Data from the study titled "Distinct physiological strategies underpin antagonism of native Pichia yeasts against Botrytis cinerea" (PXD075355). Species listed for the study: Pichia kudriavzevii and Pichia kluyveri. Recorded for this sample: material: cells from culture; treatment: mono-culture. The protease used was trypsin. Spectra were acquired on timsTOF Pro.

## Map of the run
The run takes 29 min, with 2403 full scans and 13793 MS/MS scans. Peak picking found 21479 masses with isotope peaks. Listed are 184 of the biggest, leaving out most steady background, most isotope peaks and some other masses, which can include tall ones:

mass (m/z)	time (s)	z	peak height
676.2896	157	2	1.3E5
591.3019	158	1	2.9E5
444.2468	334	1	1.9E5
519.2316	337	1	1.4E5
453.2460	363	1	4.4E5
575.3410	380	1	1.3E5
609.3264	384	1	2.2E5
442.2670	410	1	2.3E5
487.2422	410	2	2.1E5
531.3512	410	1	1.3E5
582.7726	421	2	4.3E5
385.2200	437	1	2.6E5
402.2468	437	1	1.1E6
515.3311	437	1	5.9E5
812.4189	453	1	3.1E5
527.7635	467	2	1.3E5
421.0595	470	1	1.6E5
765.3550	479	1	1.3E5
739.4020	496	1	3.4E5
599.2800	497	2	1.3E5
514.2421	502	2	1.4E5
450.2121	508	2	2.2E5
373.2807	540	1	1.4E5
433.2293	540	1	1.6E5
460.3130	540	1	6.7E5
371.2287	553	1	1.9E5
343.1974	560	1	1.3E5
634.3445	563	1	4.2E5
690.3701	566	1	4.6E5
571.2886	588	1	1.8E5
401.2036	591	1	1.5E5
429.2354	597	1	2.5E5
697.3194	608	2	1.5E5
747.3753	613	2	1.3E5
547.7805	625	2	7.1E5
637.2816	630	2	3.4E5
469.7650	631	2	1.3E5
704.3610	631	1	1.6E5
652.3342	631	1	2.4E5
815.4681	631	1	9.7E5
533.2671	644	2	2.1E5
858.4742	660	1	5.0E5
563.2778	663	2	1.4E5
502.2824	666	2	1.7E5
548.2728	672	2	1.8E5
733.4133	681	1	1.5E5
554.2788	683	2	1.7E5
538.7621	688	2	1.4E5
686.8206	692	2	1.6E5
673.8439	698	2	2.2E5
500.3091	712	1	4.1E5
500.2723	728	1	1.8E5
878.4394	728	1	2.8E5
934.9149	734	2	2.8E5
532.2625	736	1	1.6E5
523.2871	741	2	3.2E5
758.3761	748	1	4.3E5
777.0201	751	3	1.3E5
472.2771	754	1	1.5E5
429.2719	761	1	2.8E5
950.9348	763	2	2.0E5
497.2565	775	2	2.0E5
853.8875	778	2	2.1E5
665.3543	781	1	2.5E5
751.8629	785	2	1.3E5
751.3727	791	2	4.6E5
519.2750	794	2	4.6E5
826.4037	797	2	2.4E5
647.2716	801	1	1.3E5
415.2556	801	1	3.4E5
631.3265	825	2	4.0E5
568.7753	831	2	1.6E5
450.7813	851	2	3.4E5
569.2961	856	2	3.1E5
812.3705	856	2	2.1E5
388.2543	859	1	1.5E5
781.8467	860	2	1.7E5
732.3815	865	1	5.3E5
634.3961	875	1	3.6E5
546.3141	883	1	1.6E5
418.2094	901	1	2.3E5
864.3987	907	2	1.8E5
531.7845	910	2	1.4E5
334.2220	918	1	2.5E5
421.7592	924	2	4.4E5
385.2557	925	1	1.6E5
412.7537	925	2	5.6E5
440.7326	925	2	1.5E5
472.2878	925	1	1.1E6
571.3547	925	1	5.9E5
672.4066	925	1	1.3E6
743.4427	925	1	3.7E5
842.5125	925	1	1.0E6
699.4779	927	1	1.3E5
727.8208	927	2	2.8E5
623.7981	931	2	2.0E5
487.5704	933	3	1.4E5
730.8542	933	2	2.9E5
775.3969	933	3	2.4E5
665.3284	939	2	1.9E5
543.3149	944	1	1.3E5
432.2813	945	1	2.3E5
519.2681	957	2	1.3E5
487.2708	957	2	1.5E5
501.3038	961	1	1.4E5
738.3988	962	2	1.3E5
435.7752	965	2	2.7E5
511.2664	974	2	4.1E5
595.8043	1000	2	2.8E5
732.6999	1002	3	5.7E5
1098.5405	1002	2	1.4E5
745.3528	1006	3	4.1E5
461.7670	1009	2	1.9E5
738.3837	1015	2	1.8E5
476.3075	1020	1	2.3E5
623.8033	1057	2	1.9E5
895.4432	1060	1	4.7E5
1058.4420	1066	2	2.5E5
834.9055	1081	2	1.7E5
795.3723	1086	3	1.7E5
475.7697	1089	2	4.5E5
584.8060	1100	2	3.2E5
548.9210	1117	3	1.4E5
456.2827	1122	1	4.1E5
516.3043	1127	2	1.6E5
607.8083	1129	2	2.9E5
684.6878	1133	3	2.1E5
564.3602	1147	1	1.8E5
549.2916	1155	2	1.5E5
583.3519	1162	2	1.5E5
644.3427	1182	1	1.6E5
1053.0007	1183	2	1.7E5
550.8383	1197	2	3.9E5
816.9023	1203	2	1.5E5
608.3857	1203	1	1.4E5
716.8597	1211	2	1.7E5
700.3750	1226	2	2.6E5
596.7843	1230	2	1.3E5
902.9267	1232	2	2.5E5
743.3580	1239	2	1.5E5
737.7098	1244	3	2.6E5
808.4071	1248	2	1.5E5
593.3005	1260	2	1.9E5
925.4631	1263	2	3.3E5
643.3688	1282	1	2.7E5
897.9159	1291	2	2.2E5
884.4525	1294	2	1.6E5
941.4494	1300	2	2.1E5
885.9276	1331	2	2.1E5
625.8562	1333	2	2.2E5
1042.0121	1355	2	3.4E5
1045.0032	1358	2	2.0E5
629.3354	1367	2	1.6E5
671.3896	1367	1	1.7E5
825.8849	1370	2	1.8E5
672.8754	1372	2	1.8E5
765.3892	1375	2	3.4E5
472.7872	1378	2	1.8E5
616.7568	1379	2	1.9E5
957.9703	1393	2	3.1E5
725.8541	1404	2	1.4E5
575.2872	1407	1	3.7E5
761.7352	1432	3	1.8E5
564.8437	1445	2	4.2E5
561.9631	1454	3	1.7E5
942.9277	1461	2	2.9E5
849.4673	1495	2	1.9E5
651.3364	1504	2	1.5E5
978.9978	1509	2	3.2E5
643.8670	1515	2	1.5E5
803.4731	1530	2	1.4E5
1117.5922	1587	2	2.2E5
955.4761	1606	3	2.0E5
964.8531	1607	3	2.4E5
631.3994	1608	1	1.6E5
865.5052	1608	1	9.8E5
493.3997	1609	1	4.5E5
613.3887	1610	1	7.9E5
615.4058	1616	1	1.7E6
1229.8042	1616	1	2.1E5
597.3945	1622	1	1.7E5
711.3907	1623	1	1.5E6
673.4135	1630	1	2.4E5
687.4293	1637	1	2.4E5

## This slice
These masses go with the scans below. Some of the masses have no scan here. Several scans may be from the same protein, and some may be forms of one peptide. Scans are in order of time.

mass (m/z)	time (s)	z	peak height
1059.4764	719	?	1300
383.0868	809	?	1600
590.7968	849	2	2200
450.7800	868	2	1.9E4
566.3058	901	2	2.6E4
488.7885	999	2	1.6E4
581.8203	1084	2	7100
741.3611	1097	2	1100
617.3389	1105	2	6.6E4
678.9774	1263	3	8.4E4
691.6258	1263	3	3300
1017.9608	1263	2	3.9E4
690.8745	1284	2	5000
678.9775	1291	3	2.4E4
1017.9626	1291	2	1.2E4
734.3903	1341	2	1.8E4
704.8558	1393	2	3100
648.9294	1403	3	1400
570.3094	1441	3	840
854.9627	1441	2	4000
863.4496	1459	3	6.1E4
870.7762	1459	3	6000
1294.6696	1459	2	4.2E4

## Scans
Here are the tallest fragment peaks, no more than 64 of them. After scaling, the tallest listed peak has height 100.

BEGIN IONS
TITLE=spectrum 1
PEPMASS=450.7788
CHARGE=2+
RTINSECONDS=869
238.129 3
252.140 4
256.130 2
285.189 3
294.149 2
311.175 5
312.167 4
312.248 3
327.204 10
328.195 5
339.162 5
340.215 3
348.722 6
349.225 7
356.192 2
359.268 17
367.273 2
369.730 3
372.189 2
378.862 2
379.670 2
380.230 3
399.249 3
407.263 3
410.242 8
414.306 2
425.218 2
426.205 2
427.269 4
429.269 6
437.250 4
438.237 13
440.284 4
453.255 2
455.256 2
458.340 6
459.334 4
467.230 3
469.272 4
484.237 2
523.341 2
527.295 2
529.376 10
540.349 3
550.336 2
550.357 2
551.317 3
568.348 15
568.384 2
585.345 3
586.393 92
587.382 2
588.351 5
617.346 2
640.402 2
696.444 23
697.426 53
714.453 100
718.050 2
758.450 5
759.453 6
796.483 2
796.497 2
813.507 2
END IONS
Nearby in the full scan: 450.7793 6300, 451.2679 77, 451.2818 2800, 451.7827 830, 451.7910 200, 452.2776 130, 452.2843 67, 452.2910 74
Marked peaks: 285.189 y6-NH3²⁺; 327.204 int. GAVV; 356.192 int. VQGA; 359.268 y3; 372.189 b4; 407.263 y8²⁺; 425.218 b5-H2O; 426.205 b5-NH3; 458.340 y4; 529.376 y5; 586.393 y6; 697.426 y7-NH3; 714.453 y7; 796.497 y8-NH3; 813.507 y8
Match: SVQGAVVLK
Reliability: secure, 99%
Protein: Cell wall protein ECM33 (BOH78_2174, A0A099P168)

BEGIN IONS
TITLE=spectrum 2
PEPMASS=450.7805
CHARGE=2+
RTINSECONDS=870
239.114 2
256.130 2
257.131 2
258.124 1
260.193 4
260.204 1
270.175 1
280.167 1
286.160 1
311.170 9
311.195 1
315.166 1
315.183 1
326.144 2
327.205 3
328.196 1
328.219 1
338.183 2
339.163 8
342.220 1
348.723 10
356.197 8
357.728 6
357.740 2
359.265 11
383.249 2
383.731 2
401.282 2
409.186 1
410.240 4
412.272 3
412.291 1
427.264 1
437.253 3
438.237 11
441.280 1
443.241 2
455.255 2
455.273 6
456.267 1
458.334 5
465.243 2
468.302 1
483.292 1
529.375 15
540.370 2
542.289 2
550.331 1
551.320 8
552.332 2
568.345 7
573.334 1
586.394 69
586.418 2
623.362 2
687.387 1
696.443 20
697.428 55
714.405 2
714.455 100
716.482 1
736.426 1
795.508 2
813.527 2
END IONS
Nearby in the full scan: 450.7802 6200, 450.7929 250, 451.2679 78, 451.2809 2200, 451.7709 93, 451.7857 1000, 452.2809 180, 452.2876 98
The same precursor as scan 1 and at about the same time. Shared peaks include that scan's y3, y4, y5, y6 and y7.
Marked peaks: 260.193 y2; 315.166 b3; 327.205 int. GAVV; 357.728 y7²⁺; 359.265 y3; 458.334 y4; 529.375 y5; 542.289 b6; 586.394 y6; 623.362 b7-H2O; 697.428 y7-NH3; 714.455 y7; 736.426 b8-H2O; 813.527 y8
Match: SVQGAVVLK
Reliability: secure, 99%
Protein: Cell wall protein ECM33 (BOH78_2174, A0A099P168)

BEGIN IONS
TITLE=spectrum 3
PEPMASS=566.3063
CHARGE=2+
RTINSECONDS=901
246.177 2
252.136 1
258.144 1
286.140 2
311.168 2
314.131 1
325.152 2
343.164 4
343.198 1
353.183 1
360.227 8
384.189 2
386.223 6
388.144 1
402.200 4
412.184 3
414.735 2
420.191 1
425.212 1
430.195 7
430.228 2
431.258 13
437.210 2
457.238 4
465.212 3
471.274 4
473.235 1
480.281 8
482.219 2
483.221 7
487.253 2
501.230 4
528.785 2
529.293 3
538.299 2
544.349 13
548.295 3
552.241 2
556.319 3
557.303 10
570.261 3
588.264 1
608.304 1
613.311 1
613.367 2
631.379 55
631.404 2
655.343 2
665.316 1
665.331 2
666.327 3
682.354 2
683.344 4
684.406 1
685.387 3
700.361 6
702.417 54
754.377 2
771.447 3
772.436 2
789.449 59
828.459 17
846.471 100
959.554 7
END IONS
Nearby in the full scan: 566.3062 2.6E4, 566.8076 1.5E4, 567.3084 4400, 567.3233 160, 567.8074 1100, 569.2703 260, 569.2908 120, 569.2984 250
Marked peaks: 258.144 a3; 286.140 b3; 325.152 b4-H2O; 343.164 b4; 343.198 y3-NH3; 360.227 y3; 386.223 y8-H2O²⁺; 402.200 a5; 412.184 b5-H2O; 414.735 y9-H2O²⁺; 430.195 b5; 431.258 y4; 471.274 y10-H2O²⁺; 473.235 a6; 480.281 y10²⁺; 483.221 b6-H2O; 501.230 b6; 528.785 y11-H2O²⁺; 544.349 y5; 557.303 p-H2O²⁺; 588.264 b7; 613.367 y6-H2O; 631.379 y6; 683.344 b8-H2O; 684.406 y7-H2O; 685.387 y7-NH3; 702.417 y7; 754.377 b9-H2O; 789.449 y8; 828.459 y9-H2O; 846.471 y9; 959.554 y10
Match: GDLGSASIANVK
Reliability: secure, 99%
Protein: Cell wall protein ECM33 (BOH78_2174, A0A099P168)

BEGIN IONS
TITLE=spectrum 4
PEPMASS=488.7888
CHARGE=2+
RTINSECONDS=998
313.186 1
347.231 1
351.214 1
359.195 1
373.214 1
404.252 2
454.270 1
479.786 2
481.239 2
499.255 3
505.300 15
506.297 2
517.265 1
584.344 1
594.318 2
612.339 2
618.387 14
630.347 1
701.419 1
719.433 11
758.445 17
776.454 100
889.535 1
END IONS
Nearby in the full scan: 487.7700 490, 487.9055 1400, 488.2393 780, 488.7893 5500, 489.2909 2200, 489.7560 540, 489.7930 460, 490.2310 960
Marked peaks: 347.231 y3; 351.214 y7-H2O²⁺; 359.195 b4; 404.252 y4; 454.270 b5-H2O; 479.786 p-H2O²⁺; 505.300 y5; 612.339 b7-H2O; 618.387 y6; 630.347 b7; 701.419 y7-H2O; 719.433 y7; 758.445 y8-H2O; 776.454 y8; 889.535 y9
Match: SIGTITGSLK
Reliability: secure, 99%
Protein: Cell wall protein ECM33 (BOH78_2174, A0A099P168)

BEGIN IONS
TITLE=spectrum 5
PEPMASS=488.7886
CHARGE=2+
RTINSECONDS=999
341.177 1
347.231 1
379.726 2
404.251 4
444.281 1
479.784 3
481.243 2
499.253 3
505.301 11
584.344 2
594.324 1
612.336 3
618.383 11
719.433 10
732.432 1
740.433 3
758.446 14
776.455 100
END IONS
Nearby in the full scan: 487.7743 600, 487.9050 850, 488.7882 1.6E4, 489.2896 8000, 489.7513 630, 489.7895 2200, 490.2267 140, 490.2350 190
Same precursor as scan 4 and at about the same time. Shared peaks include that scan's y3, y4, y5, y6, y7 and y8.
Marked peaks: 347.231 y3; 379.726 y8-H2O²⁺; 404.251 y4; 479.784 p-H2O²⁺; 505.301 y5; 612.336 b7-H2O; 618.383 y6; 719.433 y7; 758.446 y8-H2O; 776.455 y8
Match: SIGTITGSLK
Reliability: secure, 99%
Protein: Cell wall protein ECM33 (BOH78_2174, A0A099P168)

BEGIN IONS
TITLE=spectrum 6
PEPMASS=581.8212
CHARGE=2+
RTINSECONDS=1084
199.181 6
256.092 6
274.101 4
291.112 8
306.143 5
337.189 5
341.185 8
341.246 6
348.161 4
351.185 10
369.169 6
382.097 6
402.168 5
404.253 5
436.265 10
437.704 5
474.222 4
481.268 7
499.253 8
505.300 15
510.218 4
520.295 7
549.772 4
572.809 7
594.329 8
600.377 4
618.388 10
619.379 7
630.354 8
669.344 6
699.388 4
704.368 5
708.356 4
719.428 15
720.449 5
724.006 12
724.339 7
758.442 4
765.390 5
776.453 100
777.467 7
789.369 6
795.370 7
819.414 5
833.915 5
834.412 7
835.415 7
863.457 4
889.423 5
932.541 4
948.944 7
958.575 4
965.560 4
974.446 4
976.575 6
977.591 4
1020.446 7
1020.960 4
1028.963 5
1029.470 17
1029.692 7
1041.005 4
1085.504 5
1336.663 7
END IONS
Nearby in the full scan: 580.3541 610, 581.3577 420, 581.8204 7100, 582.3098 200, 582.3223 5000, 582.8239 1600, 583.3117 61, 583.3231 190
Against scan 4, this peptide measures about 186.06 Da heavier. Shared peaks include that scan's y4, y5, y6, y7 and y8.
Marked peaks: 256.092 b3-H2O; 274.101 b3; 404.253 y4; 436.265 y9-H2O²⁺; 505.300 y5; 572.809 p-H2O²⁺; 600.377 y6-H2O; 618.388 y6; 719.428 y7; 758.442 y8-H2O; 776.453 y8; 958.575 y10-H2O; 976.575 y10
Match: ADSIGTITGSLK
Reliability: secure, 99%
Protein: Cell wall protein ECM33 (BOH78_2174, A0A099P168)

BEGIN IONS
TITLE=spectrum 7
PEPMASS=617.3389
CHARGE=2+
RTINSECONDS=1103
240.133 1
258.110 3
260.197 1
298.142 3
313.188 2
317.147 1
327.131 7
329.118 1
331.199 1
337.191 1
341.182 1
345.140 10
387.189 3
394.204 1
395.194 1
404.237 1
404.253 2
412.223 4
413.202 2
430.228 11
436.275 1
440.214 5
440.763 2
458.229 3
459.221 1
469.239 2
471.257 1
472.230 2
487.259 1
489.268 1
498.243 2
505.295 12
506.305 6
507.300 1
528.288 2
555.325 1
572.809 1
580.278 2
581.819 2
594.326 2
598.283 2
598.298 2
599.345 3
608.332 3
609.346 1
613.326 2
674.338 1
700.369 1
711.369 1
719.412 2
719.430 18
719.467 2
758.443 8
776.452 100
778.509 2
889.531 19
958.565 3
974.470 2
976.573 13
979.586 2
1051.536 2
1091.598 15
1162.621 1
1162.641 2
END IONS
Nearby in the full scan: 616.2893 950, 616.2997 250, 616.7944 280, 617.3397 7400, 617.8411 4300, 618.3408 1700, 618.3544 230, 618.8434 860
Compared with scan 6, the neutral mass is about 71.04 Da heavier. The peaks in common include that scan's y4, y5, y7, y8 and y10. Moved by the same mass: scan 6's b3 to 345.140 (b4 here).
Marked peaks: 258.110 b3; 260.197 y2; 317.147 a4; 327.131 b4-H2O; 345.140 b4; 387.189 int. ADSI; 404.253 y4; 430.228 a5; 440.214 b5-H2O; 458.229 b5; 505.295 y5; 572.809 y12-H2O²⁺; 581.819 y12²⁺; 598.283 b7-H2O; 608.332 p-H2O²⁺; 711.369 b8-H2O; 719.430 y7; 758.443 y8-H2O; 776.452 y8; 889.531 y9; 958.565 y10-H2O; 974.470 b11; 976.573 y10; 1091.598 y11; 1162.641 y12
Match: AADSIGTITGSLK
Reliability: secure, 99%
Protein: Cell wall protein ECM33 (BOH78_2174, A0A099P168)

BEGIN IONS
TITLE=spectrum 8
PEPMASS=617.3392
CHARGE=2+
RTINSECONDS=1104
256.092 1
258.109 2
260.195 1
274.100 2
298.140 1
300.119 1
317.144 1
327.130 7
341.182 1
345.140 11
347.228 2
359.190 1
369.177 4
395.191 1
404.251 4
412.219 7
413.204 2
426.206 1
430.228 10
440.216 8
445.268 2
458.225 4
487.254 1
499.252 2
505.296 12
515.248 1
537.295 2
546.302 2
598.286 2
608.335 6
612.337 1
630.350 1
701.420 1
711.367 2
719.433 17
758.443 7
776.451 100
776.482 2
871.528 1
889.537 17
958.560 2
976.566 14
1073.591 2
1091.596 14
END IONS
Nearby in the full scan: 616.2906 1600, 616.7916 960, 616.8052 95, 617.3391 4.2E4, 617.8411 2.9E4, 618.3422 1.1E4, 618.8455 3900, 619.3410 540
The same precursor as scan 7 and at about the same time. Shared peaks include scan 7's y2, y4, y5, y7, y8, y9, y10 and y11.
Marked peaks: 258.109 b3; 260.195 y2; 317.144 a4; 327.130 b4-H2O; 345.140 b4; 347.228 y3; 359.190 int. SIGT; 404.251 y4; 430.228 a5; 440.216 b5-H2O; 445.268 y9²⁺; 458.225 b5; 487.254 a6; 505.296 y5; 515.248 b6; 537.295 y11-H2O²⁺; 546.302 y11²⁺; 598.286 b7-H2O; 608.335 p-H2O²⁺; 701.420 y7-H2O; 711.367 b8-H2O; 719.433 y7; 758.443 y8-H2O; 776.451 y8; 871.528 y9-H2O; 889.537 y9; 958.560 y10-H2O; 976.566 y10; 1073.591 y11-H2O; 1091.596 y11
Match: AADSIGTITGSLK
Reliability: secure, 99%
Protein: Cell wall protein ECM33 (BOH78_2174, A0A099P168)

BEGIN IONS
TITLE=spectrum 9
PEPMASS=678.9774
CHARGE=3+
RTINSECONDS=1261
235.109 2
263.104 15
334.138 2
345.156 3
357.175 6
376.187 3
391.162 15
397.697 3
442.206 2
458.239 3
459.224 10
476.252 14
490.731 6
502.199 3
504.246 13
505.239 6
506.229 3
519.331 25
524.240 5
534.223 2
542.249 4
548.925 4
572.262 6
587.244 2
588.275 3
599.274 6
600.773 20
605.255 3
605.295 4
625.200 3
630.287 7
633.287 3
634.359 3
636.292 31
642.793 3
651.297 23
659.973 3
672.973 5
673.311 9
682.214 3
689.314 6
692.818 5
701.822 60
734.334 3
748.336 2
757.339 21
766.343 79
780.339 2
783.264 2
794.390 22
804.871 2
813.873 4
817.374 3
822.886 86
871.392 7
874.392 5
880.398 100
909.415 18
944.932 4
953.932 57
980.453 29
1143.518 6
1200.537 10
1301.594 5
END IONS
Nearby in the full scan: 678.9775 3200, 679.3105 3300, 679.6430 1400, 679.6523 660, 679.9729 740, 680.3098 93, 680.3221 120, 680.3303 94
Marked peaks: 235.109 int. YA; 263.104 int. FD; 334.138 int. AFD; 376.187 int. FDL; 391.162 b4; 397.697 y6²⁺; 476.252 a5; 490.731 y8²⁺; 504.246 b5; 519.331 y4; 572.262 y9²⁺; 600.773 y10²⁺; 605.295 a6; 633.287 b6; 634.359 y5; 636.292 y16³⁺; 651.297 y11²⁺; 659.973 y17³⁺; 672.973 p-H2O³⁺; 673.311 p-H2O³⁺ 13C; 692.818 y12-H2O²⁺; 701.822 y12²⁺; 734.334 b7; 757.339 y13-H2O²⁺; 766.343 y13²⁺; 794.390 y6; 813.873 y14-H2O²⁺; 817.374 b8-H2O; 822.886 y14²⁺; 871.392 y15-H2O²⁺; 874.392 b9-H2O; 880.398 y15²⁺; 909.415 y7; 944.932 y16-H2O²⁺; 953.932 y16²⁺; 980.453 y8; 1143.518 y9; 1200.537 y10; 1301.594 y11
Match: GAFDLETTGYADC(+57.02)DPFKK
Reliability: secure, 99%
Protein: Cell wall protein ECM33 (BOH78_2174, A0A099P168)

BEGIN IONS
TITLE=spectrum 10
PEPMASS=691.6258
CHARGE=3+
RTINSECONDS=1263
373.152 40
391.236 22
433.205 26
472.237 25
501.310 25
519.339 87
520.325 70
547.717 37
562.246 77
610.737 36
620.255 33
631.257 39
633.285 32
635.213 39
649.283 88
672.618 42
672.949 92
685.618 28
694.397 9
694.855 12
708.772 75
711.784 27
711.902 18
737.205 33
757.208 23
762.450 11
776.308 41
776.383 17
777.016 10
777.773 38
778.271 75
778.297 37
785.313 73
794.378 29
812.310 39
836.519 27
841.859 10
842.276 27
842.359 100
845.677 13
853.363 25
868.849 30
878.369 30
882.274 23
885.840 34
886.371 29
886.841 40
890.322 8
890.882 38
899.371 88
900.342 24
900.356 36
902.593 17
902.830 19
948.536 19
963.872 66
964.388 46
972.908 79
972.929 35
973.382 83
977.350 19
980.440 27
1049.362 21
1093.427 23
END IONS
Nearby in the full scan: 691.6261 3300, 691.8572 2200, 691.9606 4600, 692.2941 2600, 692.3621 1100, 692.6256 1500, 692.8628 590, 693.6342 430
Marked peaks: 373.152 b4-H2O; 519.339 y4; 672.618 y17³⁺; 672.949 y17³⁺ 13C; 685.618 p-H2O³⁺; 776.308 y13-H2O²⁺; 776.383 y6-H2O; 785.313 y13²⁺; 794.378 y6; 841.859 y14²⁺; 899.371 y15²⁺; 963.872 b17²⁺; 964.388 y16-NH3²⁺; 972.908 y16²⁺; 980.440 y8; 1093.427 b10
Match: GAFDLETTGYADC(+57.02)DPFKK, carrying a calcium ion in place of two protons (+37.947 Da) at an undetermined site
Reliability: uncertain, 40%
Protein: Cell wall protein ECM33 (BOH78_2174, A0A099P168), if the peptide is right

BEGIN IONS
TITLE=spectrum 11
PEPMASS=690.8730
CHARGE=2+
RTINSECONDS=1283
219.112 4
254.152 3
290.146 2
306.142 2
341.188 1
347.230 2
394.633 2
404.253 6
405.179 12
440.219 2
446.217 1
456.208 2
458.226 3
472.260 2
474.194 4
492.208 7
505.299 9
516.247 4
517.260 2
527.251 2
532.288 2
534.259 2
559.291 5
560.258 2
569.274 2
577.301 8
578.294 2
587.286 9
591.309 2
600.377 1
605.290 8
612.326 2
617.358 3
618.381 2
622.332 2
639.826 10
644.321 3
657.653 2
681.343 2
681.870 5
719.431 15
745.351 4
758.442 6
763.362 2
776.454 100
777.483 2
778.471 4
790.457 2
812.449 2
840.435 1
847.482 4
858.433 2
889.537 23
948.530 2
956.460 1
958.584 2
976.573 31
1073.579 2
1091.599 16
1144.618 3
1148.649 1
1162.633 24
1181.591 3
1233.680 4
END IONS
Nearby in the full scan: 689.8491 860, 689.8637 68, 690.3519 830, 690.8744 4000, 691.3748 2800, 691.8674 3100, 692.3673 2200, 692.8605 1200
Against scan 8, this peptide measures about 147.07 Da heavier. Shared peaks include scan 8's y3, y4, y5, y7, y8, y9, y10 and y11. Moved by the same mass: that scan's b3 to 405.179 (b4 here), b4 to 492.208 (b5 here), b5 to 605.290 (b6 here).
Marked peaks: 219.112 b2; 290.146 b3; 347.230 y3; 404.253 y4; 405.179 b4; 474.194 b5-H2O; 492.208 b5; 505.299 y5; 577.301 a6; 587.286 b6-H2O; 600.377 y6-H2O; 605.290 b6; 618.381 y6; 681.870 p-H2O²⁺; 719.431 y7; 745.351 b8-H2O; 758.442 y8-H2O; 763.362 b8; 776.454 y8; 858.433 b9-H2O; 889.537 y9; 976.573 y10; 1073.579 y11-H2O; 1091.599 y11; 1144.618 y12-H2O; 1162.633 y12; 1233.680 y13
Match: FAADSIGTITGSLK
Reliability: secure, 99%
Protein: Cell wall protein ECM33 (BOH78_2174, A0A099P168)

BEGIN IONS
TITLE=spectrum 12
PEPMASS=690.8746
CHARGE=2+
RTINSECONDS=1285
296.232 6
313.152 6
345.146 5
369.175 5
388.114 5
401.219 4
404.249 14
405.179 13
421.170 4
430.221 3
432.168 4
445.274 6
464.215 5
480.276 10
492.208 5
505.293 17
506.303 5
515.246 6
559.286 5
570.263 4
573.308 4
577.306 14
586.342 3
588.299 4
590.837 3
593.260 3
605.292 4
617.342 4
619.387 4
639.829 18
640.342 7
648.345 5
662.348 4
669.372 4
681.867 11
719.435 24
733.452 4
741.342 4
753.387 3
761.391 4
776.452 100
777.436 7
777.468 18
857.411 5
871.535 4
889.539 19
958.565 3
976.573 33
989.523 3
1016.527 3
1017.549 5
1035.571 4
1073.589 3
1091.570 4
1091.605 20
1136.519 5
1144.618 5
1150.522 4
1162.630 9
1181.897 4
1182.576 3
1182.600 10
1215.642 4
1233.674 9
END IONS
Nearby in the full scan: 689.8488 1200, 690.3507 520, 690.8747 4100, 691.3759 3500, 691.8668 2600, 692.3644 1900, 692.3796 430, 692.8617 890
The same precursor as scan 11 and at about the same time. Shared peaks include that scan's y5, y7, y8, y9, y10, y11, y12 and y13.
Marked peaks: 404.249 y4; 405.179 b4; 445.274 y9²⁺; 464.215 a5; 480.276 y10-NH3²⁺; 492.208 b5; 505.293 y5; 573.308 y12-NH3²⁺; 605.292 b6; 617.342 y13²⁺; 681.867 p-H2O²⁺; 719.435 y7; 776.452 y8; 871.535 y9-H2O; 889.539 y9; 958.565 y10-H2O; 976.573 y10; 1073.589 y11-H2O; 1091.605 y11; 1144.618 y12-H2O; 1162.630 y12; 1215.642 y13-H2O; 1233.674 y13
Match: FAADSIGTITGSLK
Reliability: secure, 99%
Protein: Cell wall protein ECM33 (BOH78_2174, A0A099P168)

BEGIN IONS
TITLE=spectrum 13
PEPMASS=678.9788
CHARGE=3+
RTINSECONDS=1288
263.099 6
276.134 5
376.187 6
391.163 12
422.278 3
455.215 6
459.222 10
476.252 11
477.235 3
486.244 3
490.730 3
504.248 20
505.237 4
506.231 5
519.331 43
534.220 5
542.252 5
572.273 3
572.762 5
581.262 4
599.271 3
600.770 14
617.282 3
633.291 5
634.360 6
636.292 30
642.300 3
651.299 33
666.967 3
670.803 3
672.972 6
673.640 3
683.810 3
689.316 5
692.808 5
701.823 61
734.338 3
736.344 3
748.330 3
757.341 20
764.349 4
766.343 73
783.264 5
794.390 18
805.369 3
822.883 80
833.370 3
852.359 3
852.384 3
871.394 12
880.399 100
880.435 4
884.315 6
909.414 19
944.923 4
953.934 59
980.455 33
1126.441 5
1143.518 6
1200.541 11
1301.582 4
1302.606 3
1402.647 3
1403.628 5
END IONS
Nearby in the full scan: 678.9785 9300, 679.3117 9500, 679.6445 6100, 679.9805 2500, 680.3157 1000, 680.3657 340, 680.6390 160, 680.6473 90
Same precursor as scan 9 and at about the same time. Shared peaks include that scan's y11, y11²⁺, y12²⁺, y13²⁺, y14²⁺, y15²⁺, y16²⁺ and y16³⁺.
Marked peaks: 276.134 b3; 376.187 int. FDL; 391.163 b4; 422.278 y3; 455.215 y7²⁺; 476.252 a5; 490.730 y8²⁺; 504.248 b5; 519.331 y4; 600.770 y10²⁺; 633.291 b6; 634.360 y5; 636.292 y16³⁺; 651.299 y11²⁺; 672.972 p-H2O³⁺; 701.823 y12²⁺; 734.338 b7; 757.341 y13-H2O²⁺; 766.343 y13²⁺; 794.390 y6; 822.883 y14²⁺; 871.394 y15-H2O²⁺; 880.399 y15²⁺; 909.414 y7; 953.934 y16²⁺; 980.455 y8; 1143.518 y9; 1200.541 y10; 1301.582 y11; 1402.647 y12
Match: GAFDLETTGYADC(+57.02)DPFKK
Reliability: secure, 99%
Protein: Cell wall protein ECM33 (BOH78_2174, A0A099P168)

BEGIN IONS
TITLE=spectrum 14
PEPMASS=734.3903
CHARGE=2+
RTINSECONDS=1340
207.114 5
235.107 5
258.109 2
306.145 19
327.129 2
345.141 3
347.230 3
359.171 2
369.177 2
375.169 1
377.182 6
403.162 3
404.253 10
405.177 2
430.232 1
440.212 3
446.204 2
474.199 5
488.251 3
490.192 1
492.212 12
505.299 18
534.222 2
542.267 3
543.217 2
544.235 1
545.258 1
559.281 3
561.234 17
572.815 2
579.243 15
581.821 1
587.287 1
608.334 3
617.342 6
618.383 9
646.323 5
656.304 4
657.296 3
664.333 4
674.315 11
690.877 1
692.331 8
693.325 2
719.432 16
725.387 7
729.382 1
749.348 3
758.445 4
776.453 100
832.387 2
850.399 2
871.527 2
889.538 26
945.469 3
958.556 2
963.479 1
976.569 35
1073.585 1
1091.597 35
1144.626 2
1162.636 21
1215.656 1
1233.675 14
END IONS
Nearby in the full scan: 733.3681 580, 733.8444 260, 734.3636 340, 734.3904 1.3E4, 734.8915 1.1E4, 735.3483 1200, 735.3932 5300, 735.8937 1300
Against scan 12, the neutral mass is about 87.03 Da heavier. Recurring here: scan 12's y7, y8, y9, y10, y11, y12, y13 and y13²⁺. Moved by the same mass: that scan's b4 to 492.212 (b5 here), b5 to 579.243 (b6 here), b6 to 692.331 (b7 here).
Marked peaks: 207.114 a2; 235.107 b2; 258.109 int. AAD; 306.145 b3; 345.141 int. AADS; 347.230 y3; 359.171 b4-H2O; 377.182 b4; 404.253 y4; 405.177 int. FAAD; 474.199 b5-H2O; 492.212 b5; 505.299 y5; 561.234 b6-H2O; 572.815 y12-H2O²⁺; 579.243 b6; 581.821 y12²⁺; 608.334 y13-H2O²⁺; 617.342 y13²⁺; 618.383 y6; 664.333 a7; 674.315 b7-H2O; 690.877 y14²⁺; 692.331 b7; 719.432 y7; 725.387 p-H2O²⁺; 749.348 b8; 758.445 y8-H2O; 776.453 y8; 832.387 b9-H2O; 850.399 b9; 871.527 y9-H2O; 889.538 y9; 945.469 b10-H2O; 958.556 y10-H2O; 963.479 b10; 976.569 y10; 1073.585 y11-H2O; 1091.597 y11; 1144.626 y12-H2O; 1162.636 y12; 1215.656 y13-H2O; 1233.675 y13
Match: SFAADSIGTITGSLK
Reliability: secure, 99%
Protein: Cell wall protein ECM33 (BOH78_2174, A0A099P168)

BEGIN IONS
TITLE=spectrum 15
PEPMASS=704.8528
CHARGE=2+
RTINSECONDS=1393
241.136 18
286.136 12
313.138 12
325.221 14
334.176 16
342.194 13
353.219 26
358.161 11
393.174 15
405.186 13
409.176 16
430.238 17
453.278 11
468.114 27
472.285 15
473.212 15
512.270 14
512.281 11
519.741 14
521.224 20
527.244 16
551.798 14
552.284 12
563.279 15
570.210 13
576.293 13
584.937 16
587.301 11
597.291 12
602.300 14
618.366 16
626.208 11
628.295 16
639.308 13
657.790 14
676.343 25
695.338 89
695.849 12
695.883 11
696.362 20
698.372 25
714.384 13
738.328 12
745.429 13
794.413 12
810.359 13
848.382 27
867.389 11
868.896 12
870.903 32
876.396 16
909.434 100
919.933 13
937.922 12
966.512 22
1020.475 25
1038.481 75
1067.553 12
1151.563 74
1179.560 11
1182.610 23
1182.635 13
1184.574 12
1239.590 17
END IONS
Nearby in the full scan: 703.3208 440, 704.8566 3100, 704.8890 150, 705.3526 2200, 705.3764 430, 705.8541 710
Marked peaks: 353.219 b4-H2O; 358.161 int. LED; 519.741 y8²⁺; 521.224 int. DELY; 563.279 y4-NH3; 597.291 b6-H2O; 676.343 y11²⁺; 695.338 y5; 695.849 p-H2O²⁺; 696.362 b7-H2O; 794.413 y6; 909.434 y7; 1020.475 y8-H2O; 1038.481 y8; 1151.563 y9
Match: GLSLEDVDELYR
Reliability: secure, 98%
Protein: Major facilitator superfamily (MFS) profile domain-containing protein (CAS74_001881, A0A099NX96)

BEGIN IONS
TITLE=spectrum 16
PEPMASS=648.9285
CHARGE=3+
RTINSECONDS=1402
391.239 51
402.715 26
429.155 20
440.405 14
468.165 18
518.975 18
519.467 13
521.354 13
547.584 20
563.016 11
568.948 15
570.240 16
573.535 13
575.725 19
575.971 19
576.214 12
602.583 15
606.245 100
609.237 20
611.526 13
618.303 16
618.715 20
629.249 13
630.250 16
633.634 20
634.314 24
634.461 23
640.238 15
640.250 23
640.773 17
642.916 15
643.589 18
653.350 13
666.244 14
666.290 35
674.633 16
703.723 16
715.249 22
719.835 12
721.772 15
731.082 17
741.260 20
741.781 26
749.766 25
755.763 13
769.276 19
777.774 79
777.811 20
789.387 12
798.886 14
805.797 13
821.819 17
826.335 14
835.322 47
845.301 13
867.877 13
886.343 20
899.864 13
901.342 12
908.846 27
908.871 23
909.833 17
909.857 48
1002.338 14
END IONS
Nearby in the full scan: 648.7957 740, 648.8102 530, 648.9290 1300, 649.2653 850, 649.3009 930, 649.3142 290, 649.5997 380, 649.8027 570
Marked peaks: 391.239 y3; 642.916 p-H2O³⁺; 666.290 y5; 777.811 y13²⁺; 835.322 y14²⁺; 899.864 y15-H2O²⁺; 908.846 y15²⁺
Match: GAFDLETTGYADC(+57.02)DPFK with a calcium ion in place of two protons (+37.947 Da) (unlocalised)
Reliability: uncertain, 40%
Protein: Cell wall protein ECM33 (BOH78_2174, A0A099P168), if the peptide is right

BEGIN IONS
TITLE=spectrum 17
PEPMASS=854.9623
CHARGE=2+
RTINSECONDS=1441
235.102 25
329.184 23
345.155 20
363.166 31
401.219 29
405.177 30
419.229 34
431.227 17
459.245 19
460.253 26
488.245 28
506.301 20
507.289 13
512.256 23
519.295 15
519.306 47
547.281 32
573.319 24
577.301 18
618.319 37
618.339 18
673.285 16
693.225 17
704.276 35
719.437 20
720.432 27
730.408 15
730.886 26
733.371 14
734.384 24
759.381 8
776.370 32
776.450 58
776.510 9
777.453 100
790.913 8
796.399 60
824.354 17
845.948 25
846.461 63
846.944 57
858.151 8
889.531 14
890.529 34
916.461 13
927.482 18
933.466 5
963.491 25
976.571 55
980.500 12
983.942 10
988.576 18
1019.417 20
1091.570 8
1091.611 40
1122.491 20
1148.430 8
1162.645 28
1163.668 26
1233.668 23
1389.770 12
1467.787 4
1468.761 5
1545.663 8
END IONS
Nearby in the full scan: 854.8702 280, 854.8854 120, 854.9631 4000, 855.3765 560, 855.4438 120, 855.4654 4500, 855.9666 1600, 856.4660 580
Against scan 14, this peptide measures about 241.14 Da heavier. Recurring here: scan 14's y7, y8, y9, y10, y11, y12 and y13. Shifted by that mass: scan 14's b3 to 547.281 (b5 here), b4 to 618.319 (b6 here), b7 to 933.466 (b9 here).
Marked peaks: 329.184 b3; 345.155 int. QSF-H2O; 363.166 int. QSF; 405.177 int. FAAD; 519.295 a5; 547.281 b5; 618.319 b6; 719.437 y7; 734.384 y15²⁺; 776.450 y8; 845.948 p-H2O²⁺; 846.461 p-NH3²⁺; 889.531 y9; 933.466 b9; 976.571 y10; 1091.611 y11; 1162.645 y12; 1233.668 y13; 1467.787 y15
Match: LQSFAADSIGTITGSLK
Reliability: secure, 99%
Protein: Cell wall protein ECM33 (BOH78_2174, A0A099P168)

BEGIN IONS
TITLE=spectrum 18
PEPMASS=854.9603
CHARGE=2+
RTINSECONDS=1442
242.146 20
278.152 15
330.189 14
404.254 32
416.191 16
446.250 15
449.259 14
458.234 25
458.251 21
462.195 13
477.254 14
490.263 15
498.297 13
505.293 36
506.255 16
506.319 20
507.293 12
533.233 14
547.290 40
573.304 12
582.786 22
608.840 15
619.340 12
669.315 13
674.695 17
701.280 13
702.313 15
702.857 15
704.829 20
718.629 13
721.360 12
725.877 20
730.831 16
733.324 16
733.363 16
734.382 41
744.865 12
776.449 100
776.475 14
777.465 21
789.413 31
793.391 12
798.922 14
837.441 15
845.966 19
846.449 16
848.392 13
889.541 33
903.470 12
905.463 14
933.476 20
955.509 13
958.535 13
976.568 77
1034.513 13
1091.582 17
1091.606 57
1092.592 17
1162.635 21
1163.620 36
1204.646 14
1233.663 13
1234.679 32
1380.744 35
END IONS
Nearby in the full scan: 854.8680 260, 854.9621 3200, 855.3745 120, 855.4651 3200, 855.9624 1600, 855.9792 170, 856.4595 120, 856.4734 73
Same precursor as scan 17 and at about the same time. Recurring here: that scan's b9, y8, y9, y10, y11, y12, y13 and y15²⁺.
Marked peaks: 242.146 b2; 404.254 y4; 458.234 b4-H2O; 505.293 y5; 547.290 b5; 573.304 y12-NH3²⁺; 725.877 y15-NH3²⁺; 733.363 b7; 734.382 y15²⁺; 776.449 y8; 789.413 y16-H2O²⁺; 845.966 p-H2O²⁺; 846.449 p-NH3²⁺; 889.541 y9; 933.476 b9; 976.568 y10; 1091.606 y11; 1162.635 y12; 1233.663 y13; 1380.744 y14
Match: LQSFAADSIGTITGSLK
Reliability: secure, 99%
Protein: Cell wall protein ECM33 (BOH78_2174, A0A099P168)

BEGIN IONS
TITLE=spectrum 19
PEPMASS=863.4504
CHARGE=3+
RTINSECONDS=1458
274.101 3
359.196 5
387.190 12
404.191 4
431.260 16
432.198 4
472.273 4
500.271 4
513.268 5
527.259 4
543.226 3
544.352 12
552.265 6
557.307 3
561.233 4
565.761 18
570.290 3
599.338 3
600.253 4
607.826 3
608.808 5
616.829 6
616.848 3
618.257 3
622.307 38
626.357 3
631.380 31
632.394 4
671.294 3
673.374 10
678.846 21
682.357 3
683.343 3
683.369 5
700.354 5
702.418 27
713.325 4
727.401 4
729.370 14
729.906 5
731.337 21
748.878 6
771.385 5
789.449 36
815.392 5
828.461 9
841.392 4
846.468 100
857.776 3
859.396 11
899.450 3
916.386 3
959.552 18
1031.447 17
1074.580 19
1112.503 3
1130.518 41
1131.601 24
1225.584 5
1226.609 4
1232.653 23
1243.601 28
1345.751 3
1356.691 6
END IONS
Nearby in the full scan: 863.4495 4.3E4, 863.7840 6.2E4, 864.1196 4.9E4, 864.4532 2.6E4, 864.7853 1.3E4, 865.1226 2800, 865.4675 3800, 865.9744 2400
Relative to scan 3, this peptide measures about 1456.73 Da heavier. Shared peaks include that scan's y4, y5, y6, y7, y8, y9 and y10.
Marked peaks: 359.196 int. SASI; 387.190 int. ITGD; 431.260 y4; 432.198 b4; 543.226 b5-H2O; 544.352 y5; 557.307 y12-H2O²⁺; 561.233 b5; 600.253 b6-H2O; 607.826 y13-H2O²⁺; 616.829 y13²⁺; 618.257 b6; 631.380 y6; 673.374 y14²⁺; 702.418 y7; 713.325 b7-H2O; 729.906 y15²⁺; 731.337 b7; 789.449 y8; 828.461 y9-H2O; 841.392 b8-H2O; 846.468 y9; 857.776 p-NH3³⁺; 859.396 b8; 959.552 y10; 1031.447 b10; 1074.580 y11; 1112.503 b11-H2O; 1130.518 b11; 1131.601 y12; 1225.584 b12-H2O; 1232.653 y13; 1243.601 b12; 1345.751 y14; 1356.691 b13
Match: LTGC(+57.02)EGIQGDVIITGDLGSASIANVK
Reliability: secure, 99%
Protein: Cell wall protein ECM33 (BOH78_2174, A0A099P168)

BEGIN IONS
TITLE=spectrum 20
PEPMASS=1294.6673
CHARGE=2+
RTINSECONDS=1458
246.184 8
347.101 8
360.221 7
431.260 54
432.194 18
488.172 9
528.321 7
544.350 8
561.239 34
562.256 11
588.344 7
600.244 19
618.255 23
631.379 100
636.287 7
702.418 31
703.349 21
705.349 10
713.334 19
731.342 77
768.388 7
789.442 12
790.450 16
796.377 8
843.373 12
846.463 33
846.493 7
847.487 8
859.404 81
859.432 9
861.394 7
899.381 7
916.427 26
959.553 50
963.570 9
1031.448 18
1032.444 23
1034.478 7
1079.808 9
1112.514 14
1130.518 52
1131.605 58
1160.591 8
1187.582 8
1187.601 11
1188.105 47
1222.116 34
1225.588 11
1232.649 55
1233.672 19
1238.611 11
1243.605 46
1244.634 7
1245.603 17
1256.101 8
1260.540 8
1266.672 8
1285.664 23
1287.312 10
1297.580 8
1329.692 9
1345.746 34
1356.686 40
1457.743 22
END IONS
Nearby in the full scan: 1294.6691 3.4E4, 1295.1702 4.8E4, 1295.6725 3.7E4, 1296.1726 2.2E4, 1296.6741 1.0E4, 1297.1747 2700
Same neutral mass as scan 19, in a different charge state and at about the same time. Shared peaks include that scan's y6, y7, y8, y9, y10, y12, y13 and y14.
Marked peaks: 246.184 y2; 347.101 int. GC(+57.02)E; 360.221 y3; 431.260 y4; 432.194 b4; 544.350 y5; 561.239 b5; 600.244 b6-H2O; 618.255 b6; 631.379 y6; 702.418 y7; 703.349 a7; 713.334 b7-H2O; 731.342 b7; 789.442 y8; 846.463 y9; 859.404 b8; 899.381 b9-NH3; 916.427 b9; 959.553 y10; 1031.448 b10; 1112.514 b11-H2O; 1130.518 b11; 1131.605 y12; 1187.601 y24²⁺; 1225.588 b12-H2O; 1232.649 y13; 1243.605 b12; 1285.664 p-H2O²⁺; 1345.746 y14; 1356.686 b13; 1457.743 b14
Match: LTGC(+57.02)EGIQGDVIITGDLGSASIANVK
Reliability: secure, 99%
Protein: Cell wall protein ECM33 (BOH78_2174, A0A099P168)

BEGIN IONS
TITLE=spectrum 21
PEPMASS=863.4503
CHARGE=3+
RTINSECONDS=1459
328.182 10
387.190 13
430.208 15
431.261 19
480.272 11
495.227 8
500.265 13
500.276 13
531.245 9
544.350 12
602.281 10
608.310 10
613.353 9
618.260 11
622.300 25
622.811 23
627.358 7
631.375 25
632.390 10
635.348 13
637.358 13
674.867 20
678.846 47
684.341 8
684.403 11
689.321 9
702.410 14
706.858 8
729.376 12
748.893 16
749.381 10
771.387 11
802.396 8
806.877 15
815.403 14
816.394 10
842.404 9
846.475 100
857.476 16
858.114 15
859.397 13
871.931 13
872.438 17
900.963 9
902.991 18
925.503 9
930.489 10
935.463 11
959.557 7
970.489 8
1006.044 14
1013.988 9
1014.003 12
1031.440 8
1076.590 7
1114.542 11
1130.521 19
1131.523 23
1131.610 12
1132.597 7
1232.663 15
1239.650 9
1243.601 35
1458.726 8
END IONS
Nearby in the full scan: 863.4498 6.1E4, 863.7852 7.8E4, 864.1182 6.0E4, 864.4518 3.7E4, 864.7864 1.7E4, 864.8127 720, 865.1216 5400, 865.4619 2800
The same precursor as scan 19 and at about the same time. Shared peaks include scan 19's y4, y5, y6, y7, y9, y10, y12 and y13.
Marked peaks: 387.190 int. ITGD; 431.261 y4; 480.272 y10²⁺; 544.350 y5; 608.310 y13-NH3²⁺; 618.260 b6; 631.375 y6; 684.403 y7-H2O; 702.410 y7; 846.475 y9; 859.397 b8; 959.557 y10; 1006.044 y21-NH3²⁺; 1031.440 b10; 1130.521 b11; 1131.523 b11 13C; 1131.610 y12; 1232.663 y13; 1243.601 b12
Match: LTGC(+57.02)EGIQGDVIITGDLGSASIANVK
Reliability: secure, 99%
Protein: Cell wall protein ECM33 (BOH78_2174, A0A099P168)

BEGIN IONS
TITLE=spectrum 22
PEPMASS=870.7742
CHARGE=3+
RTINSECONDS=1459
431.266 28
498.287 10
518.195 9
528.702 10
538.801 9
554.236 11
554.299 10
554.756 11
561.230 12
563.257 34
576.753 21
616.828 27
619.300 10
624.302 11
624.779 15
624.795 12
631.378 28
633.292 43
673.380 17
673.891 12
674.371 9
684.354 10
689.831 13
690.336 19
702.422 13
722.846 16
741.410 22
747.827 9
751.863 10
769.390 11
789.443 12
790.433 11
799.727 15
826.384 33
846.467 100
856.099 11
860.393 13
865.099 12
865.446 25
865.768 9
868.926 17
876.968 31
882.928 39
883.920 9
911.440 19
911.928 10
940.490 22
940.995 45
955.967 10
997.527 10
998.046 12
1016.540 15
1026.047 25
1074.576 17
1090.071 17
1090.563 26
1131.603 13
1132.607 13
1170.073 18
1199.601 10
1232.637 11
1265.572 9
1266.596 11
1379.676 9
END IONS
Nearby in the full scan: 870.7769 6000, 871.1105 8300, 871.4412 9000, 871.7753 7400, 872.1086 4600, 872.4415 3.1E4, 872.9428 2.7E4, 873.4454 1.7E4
Compared with scan 19, the neutral mass is about 21.97 Da heavier. Recurring here: scan 19's y7, y8, y9, y11, y12, y13, y13²⁺ and y14²⁺. Shifted by that mass: that scan's b12 to 1265.572.
Marked peaks: 431.266 y4; 561.230 b5; 616.828 y13²⁺; 631.378 y6; 673.380 y14²⁺; 702.422 y7; 789.443 y8; 846.467 y9; 865.099 p-NH3³⁺; 940.490 y19²⁺; 940.995 y19²⁺ 13C; 1016.540 y21-H2O²⁺; 1074.576 y11; 1090.071 y22²⁺; 1131.603 y12; 1132.607 y12 13C; 1170.073 y23²⁺; 1232.637 y13; 1265.572 b12
Match: LTGC(+57.02)EGIQGDVIITGDLGSASIANVK, carrying a sodium ion in place of a proton (+21.982 Da) at an undetermined site
Reliability: probable, 90%
Protein: Cell wall protein ECM33 (BOH78_2174, A0A099P168)

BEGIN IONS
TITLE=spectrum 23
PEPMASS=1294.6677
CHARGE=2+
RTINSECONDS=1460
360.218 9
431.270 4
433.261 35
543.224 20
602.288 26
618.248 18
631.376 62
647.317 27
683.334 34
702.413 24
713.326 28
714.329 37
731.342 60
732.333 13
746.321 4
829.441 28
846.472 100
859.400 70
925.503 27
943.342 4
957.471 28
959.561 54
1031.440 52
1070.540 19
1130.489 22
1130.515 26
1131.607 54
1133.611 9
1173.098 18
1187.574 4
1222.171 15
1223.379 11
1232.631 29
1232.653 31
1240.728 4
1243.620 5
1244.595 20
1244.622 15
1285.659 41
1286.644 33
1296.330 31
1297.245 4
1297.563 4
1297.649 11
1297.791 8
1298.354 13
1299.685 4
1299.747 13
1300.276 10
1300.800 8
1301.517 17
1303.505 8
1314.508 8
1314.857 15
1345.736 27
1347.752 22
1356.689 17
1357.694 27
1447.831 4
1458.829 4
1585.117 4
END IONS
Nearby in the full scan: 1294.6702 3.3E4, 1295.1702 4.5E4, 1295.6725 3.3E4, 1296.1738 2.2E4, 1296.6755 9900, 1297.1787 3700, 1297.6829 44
Same precursor as scan 20 and at about the same time. The peaks in common include scan 20's y4, y6, y7, y9, y10, y12, y13 and y14.
Marked peaks: 360.218 y3; 431.270 y4; 543.224 b5-H2O; 618.248 b6; 631.376 y6; 702.413 y7; 713.326 b7-H2O; 731.342 b7; 829.441 y9-NH3; 846.472 y9; 859.400 b8; 959.561 y10; 1031.440 b10; 1070.540 y22-NH3²⁺; 1130.515 b11; 1131.607 y12; 1232.653 y13; 1243.620 b12; 1285.659 p-H2O²⁺; 1345.736 y14; 1356.689 b13; 1357.694 b13 13C; 1458.829 y15
Match: LTGC(+57.02)EGIQGDVIITGDLGSASIANVK
Reliability: secure, 99%
Protein: Cell wall protein ECM33 (BOH78_2174, A0A099P168)

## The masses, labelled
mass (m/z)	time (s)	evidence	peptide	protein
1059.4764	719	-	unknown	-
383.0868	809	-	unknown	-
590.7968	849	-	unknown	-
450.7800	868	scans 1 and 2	SVQGAVVLK	Cell wall protein ECM33 (A0A099P168)
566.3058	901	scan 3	GDLGSASIANVK	Cell wall protein ECM33 (A0A099P168)
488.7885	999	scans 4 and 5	SIGTITGSLK	Cell wall protein ECM33 (A0A099P168)
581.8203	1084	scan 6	ADSIGTITGSLK	Cell wall protein ECM33 (A0A099P168)
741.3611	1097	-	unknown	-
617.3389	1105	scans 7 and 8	AADSIGTITGSLK	Cell wall protein ECM33 (A0A099P168)
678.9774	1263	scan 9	GAFDLETTGYADC(+57.02)DPFKK	Cell wall protein ECM33 (A0A099P168)
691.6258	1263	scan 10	GAFDLETTGYADC(+57.02)DPFKK with a calcium ion in place of two protons (+37.947 Da); the site is not settled (only a guess)	Cell wall protein ECM33 (A0A099P168), if the peptide is right
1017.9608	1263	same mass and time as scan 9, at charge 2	GAFDLETTGYADC(+57.02)DPFKK	Cell wall protein ECM33 (A0A099P168)
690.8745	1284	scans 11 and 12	FAADSIGTITGSLK	Cell wall protein ECM33 (A0A099P168)
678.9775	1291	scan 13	GAFDLETTGYADC(+57.02)DPFKK	Cell wall protein ECM33 (A0A099P168)
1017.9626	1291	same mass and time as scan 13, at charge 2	GAFDLETTGYADC(+57.02)DPFKK	Cell wall protein ECM33 (A0A099P168)
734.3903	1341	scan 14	SFAADSIGTITGSLK	Cell wall protein ECM33 (A0A099P168)
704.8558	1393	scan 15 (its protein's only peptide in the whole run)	GLSLEDVDELYR	Major facilitator superfamily (MFS) profile domain-containing protein (A0A099NX96) (rests on one peptide)
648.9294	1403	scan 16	GAFDLETTGYADC(+57.02)DPFK with a calcium ion in place of two protons (+37.947 Da) (unlocalised) (only a guess)	Cell wall protein ECM33 (A0A099P168), if the peptide is right
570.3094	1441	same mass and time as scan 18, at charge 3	LQSFAADSIGTITGSLK	Cell wall protein ECM33 (A0A099P168)
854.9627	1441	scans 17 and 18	LQSFAADSIGTITGSLK	Cell wall protein ECM33 (A0A099P168)
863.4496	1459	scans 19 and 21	LTGC(+57.02)EGIQGDVIITGDLGSASIANVK	Cell wall protein ECM33 (A0A099P168)
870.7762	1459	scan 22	LTGC(+57.02)EGIQGDVIITGDLGSASIANVK, carrying a sodium ion in place of a proton (+21.982 Da) at an undetermined site	Cell wall protein ECM33 (A0A099P168)
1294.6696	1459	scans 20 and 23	LTGC(+57.02)EGIQGDVIITGDLGSASIANVK	Cell wall protein ECM33 (A0A099P168)

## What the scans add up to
- Scans 1, 2, 3, 4, 5, 6, 7, 8, 9, 11, 12, 13, 14, 17, 18, 19, 20, 21, 22 and 23: 10 peptides of Cell wall protein ECM33 (BOH78_2174, A0A099P168). These scans cover residues 61-86, 100-116, 308-316 and 332-349 of its 436 residues. Scans 10 and 16 may belong here too.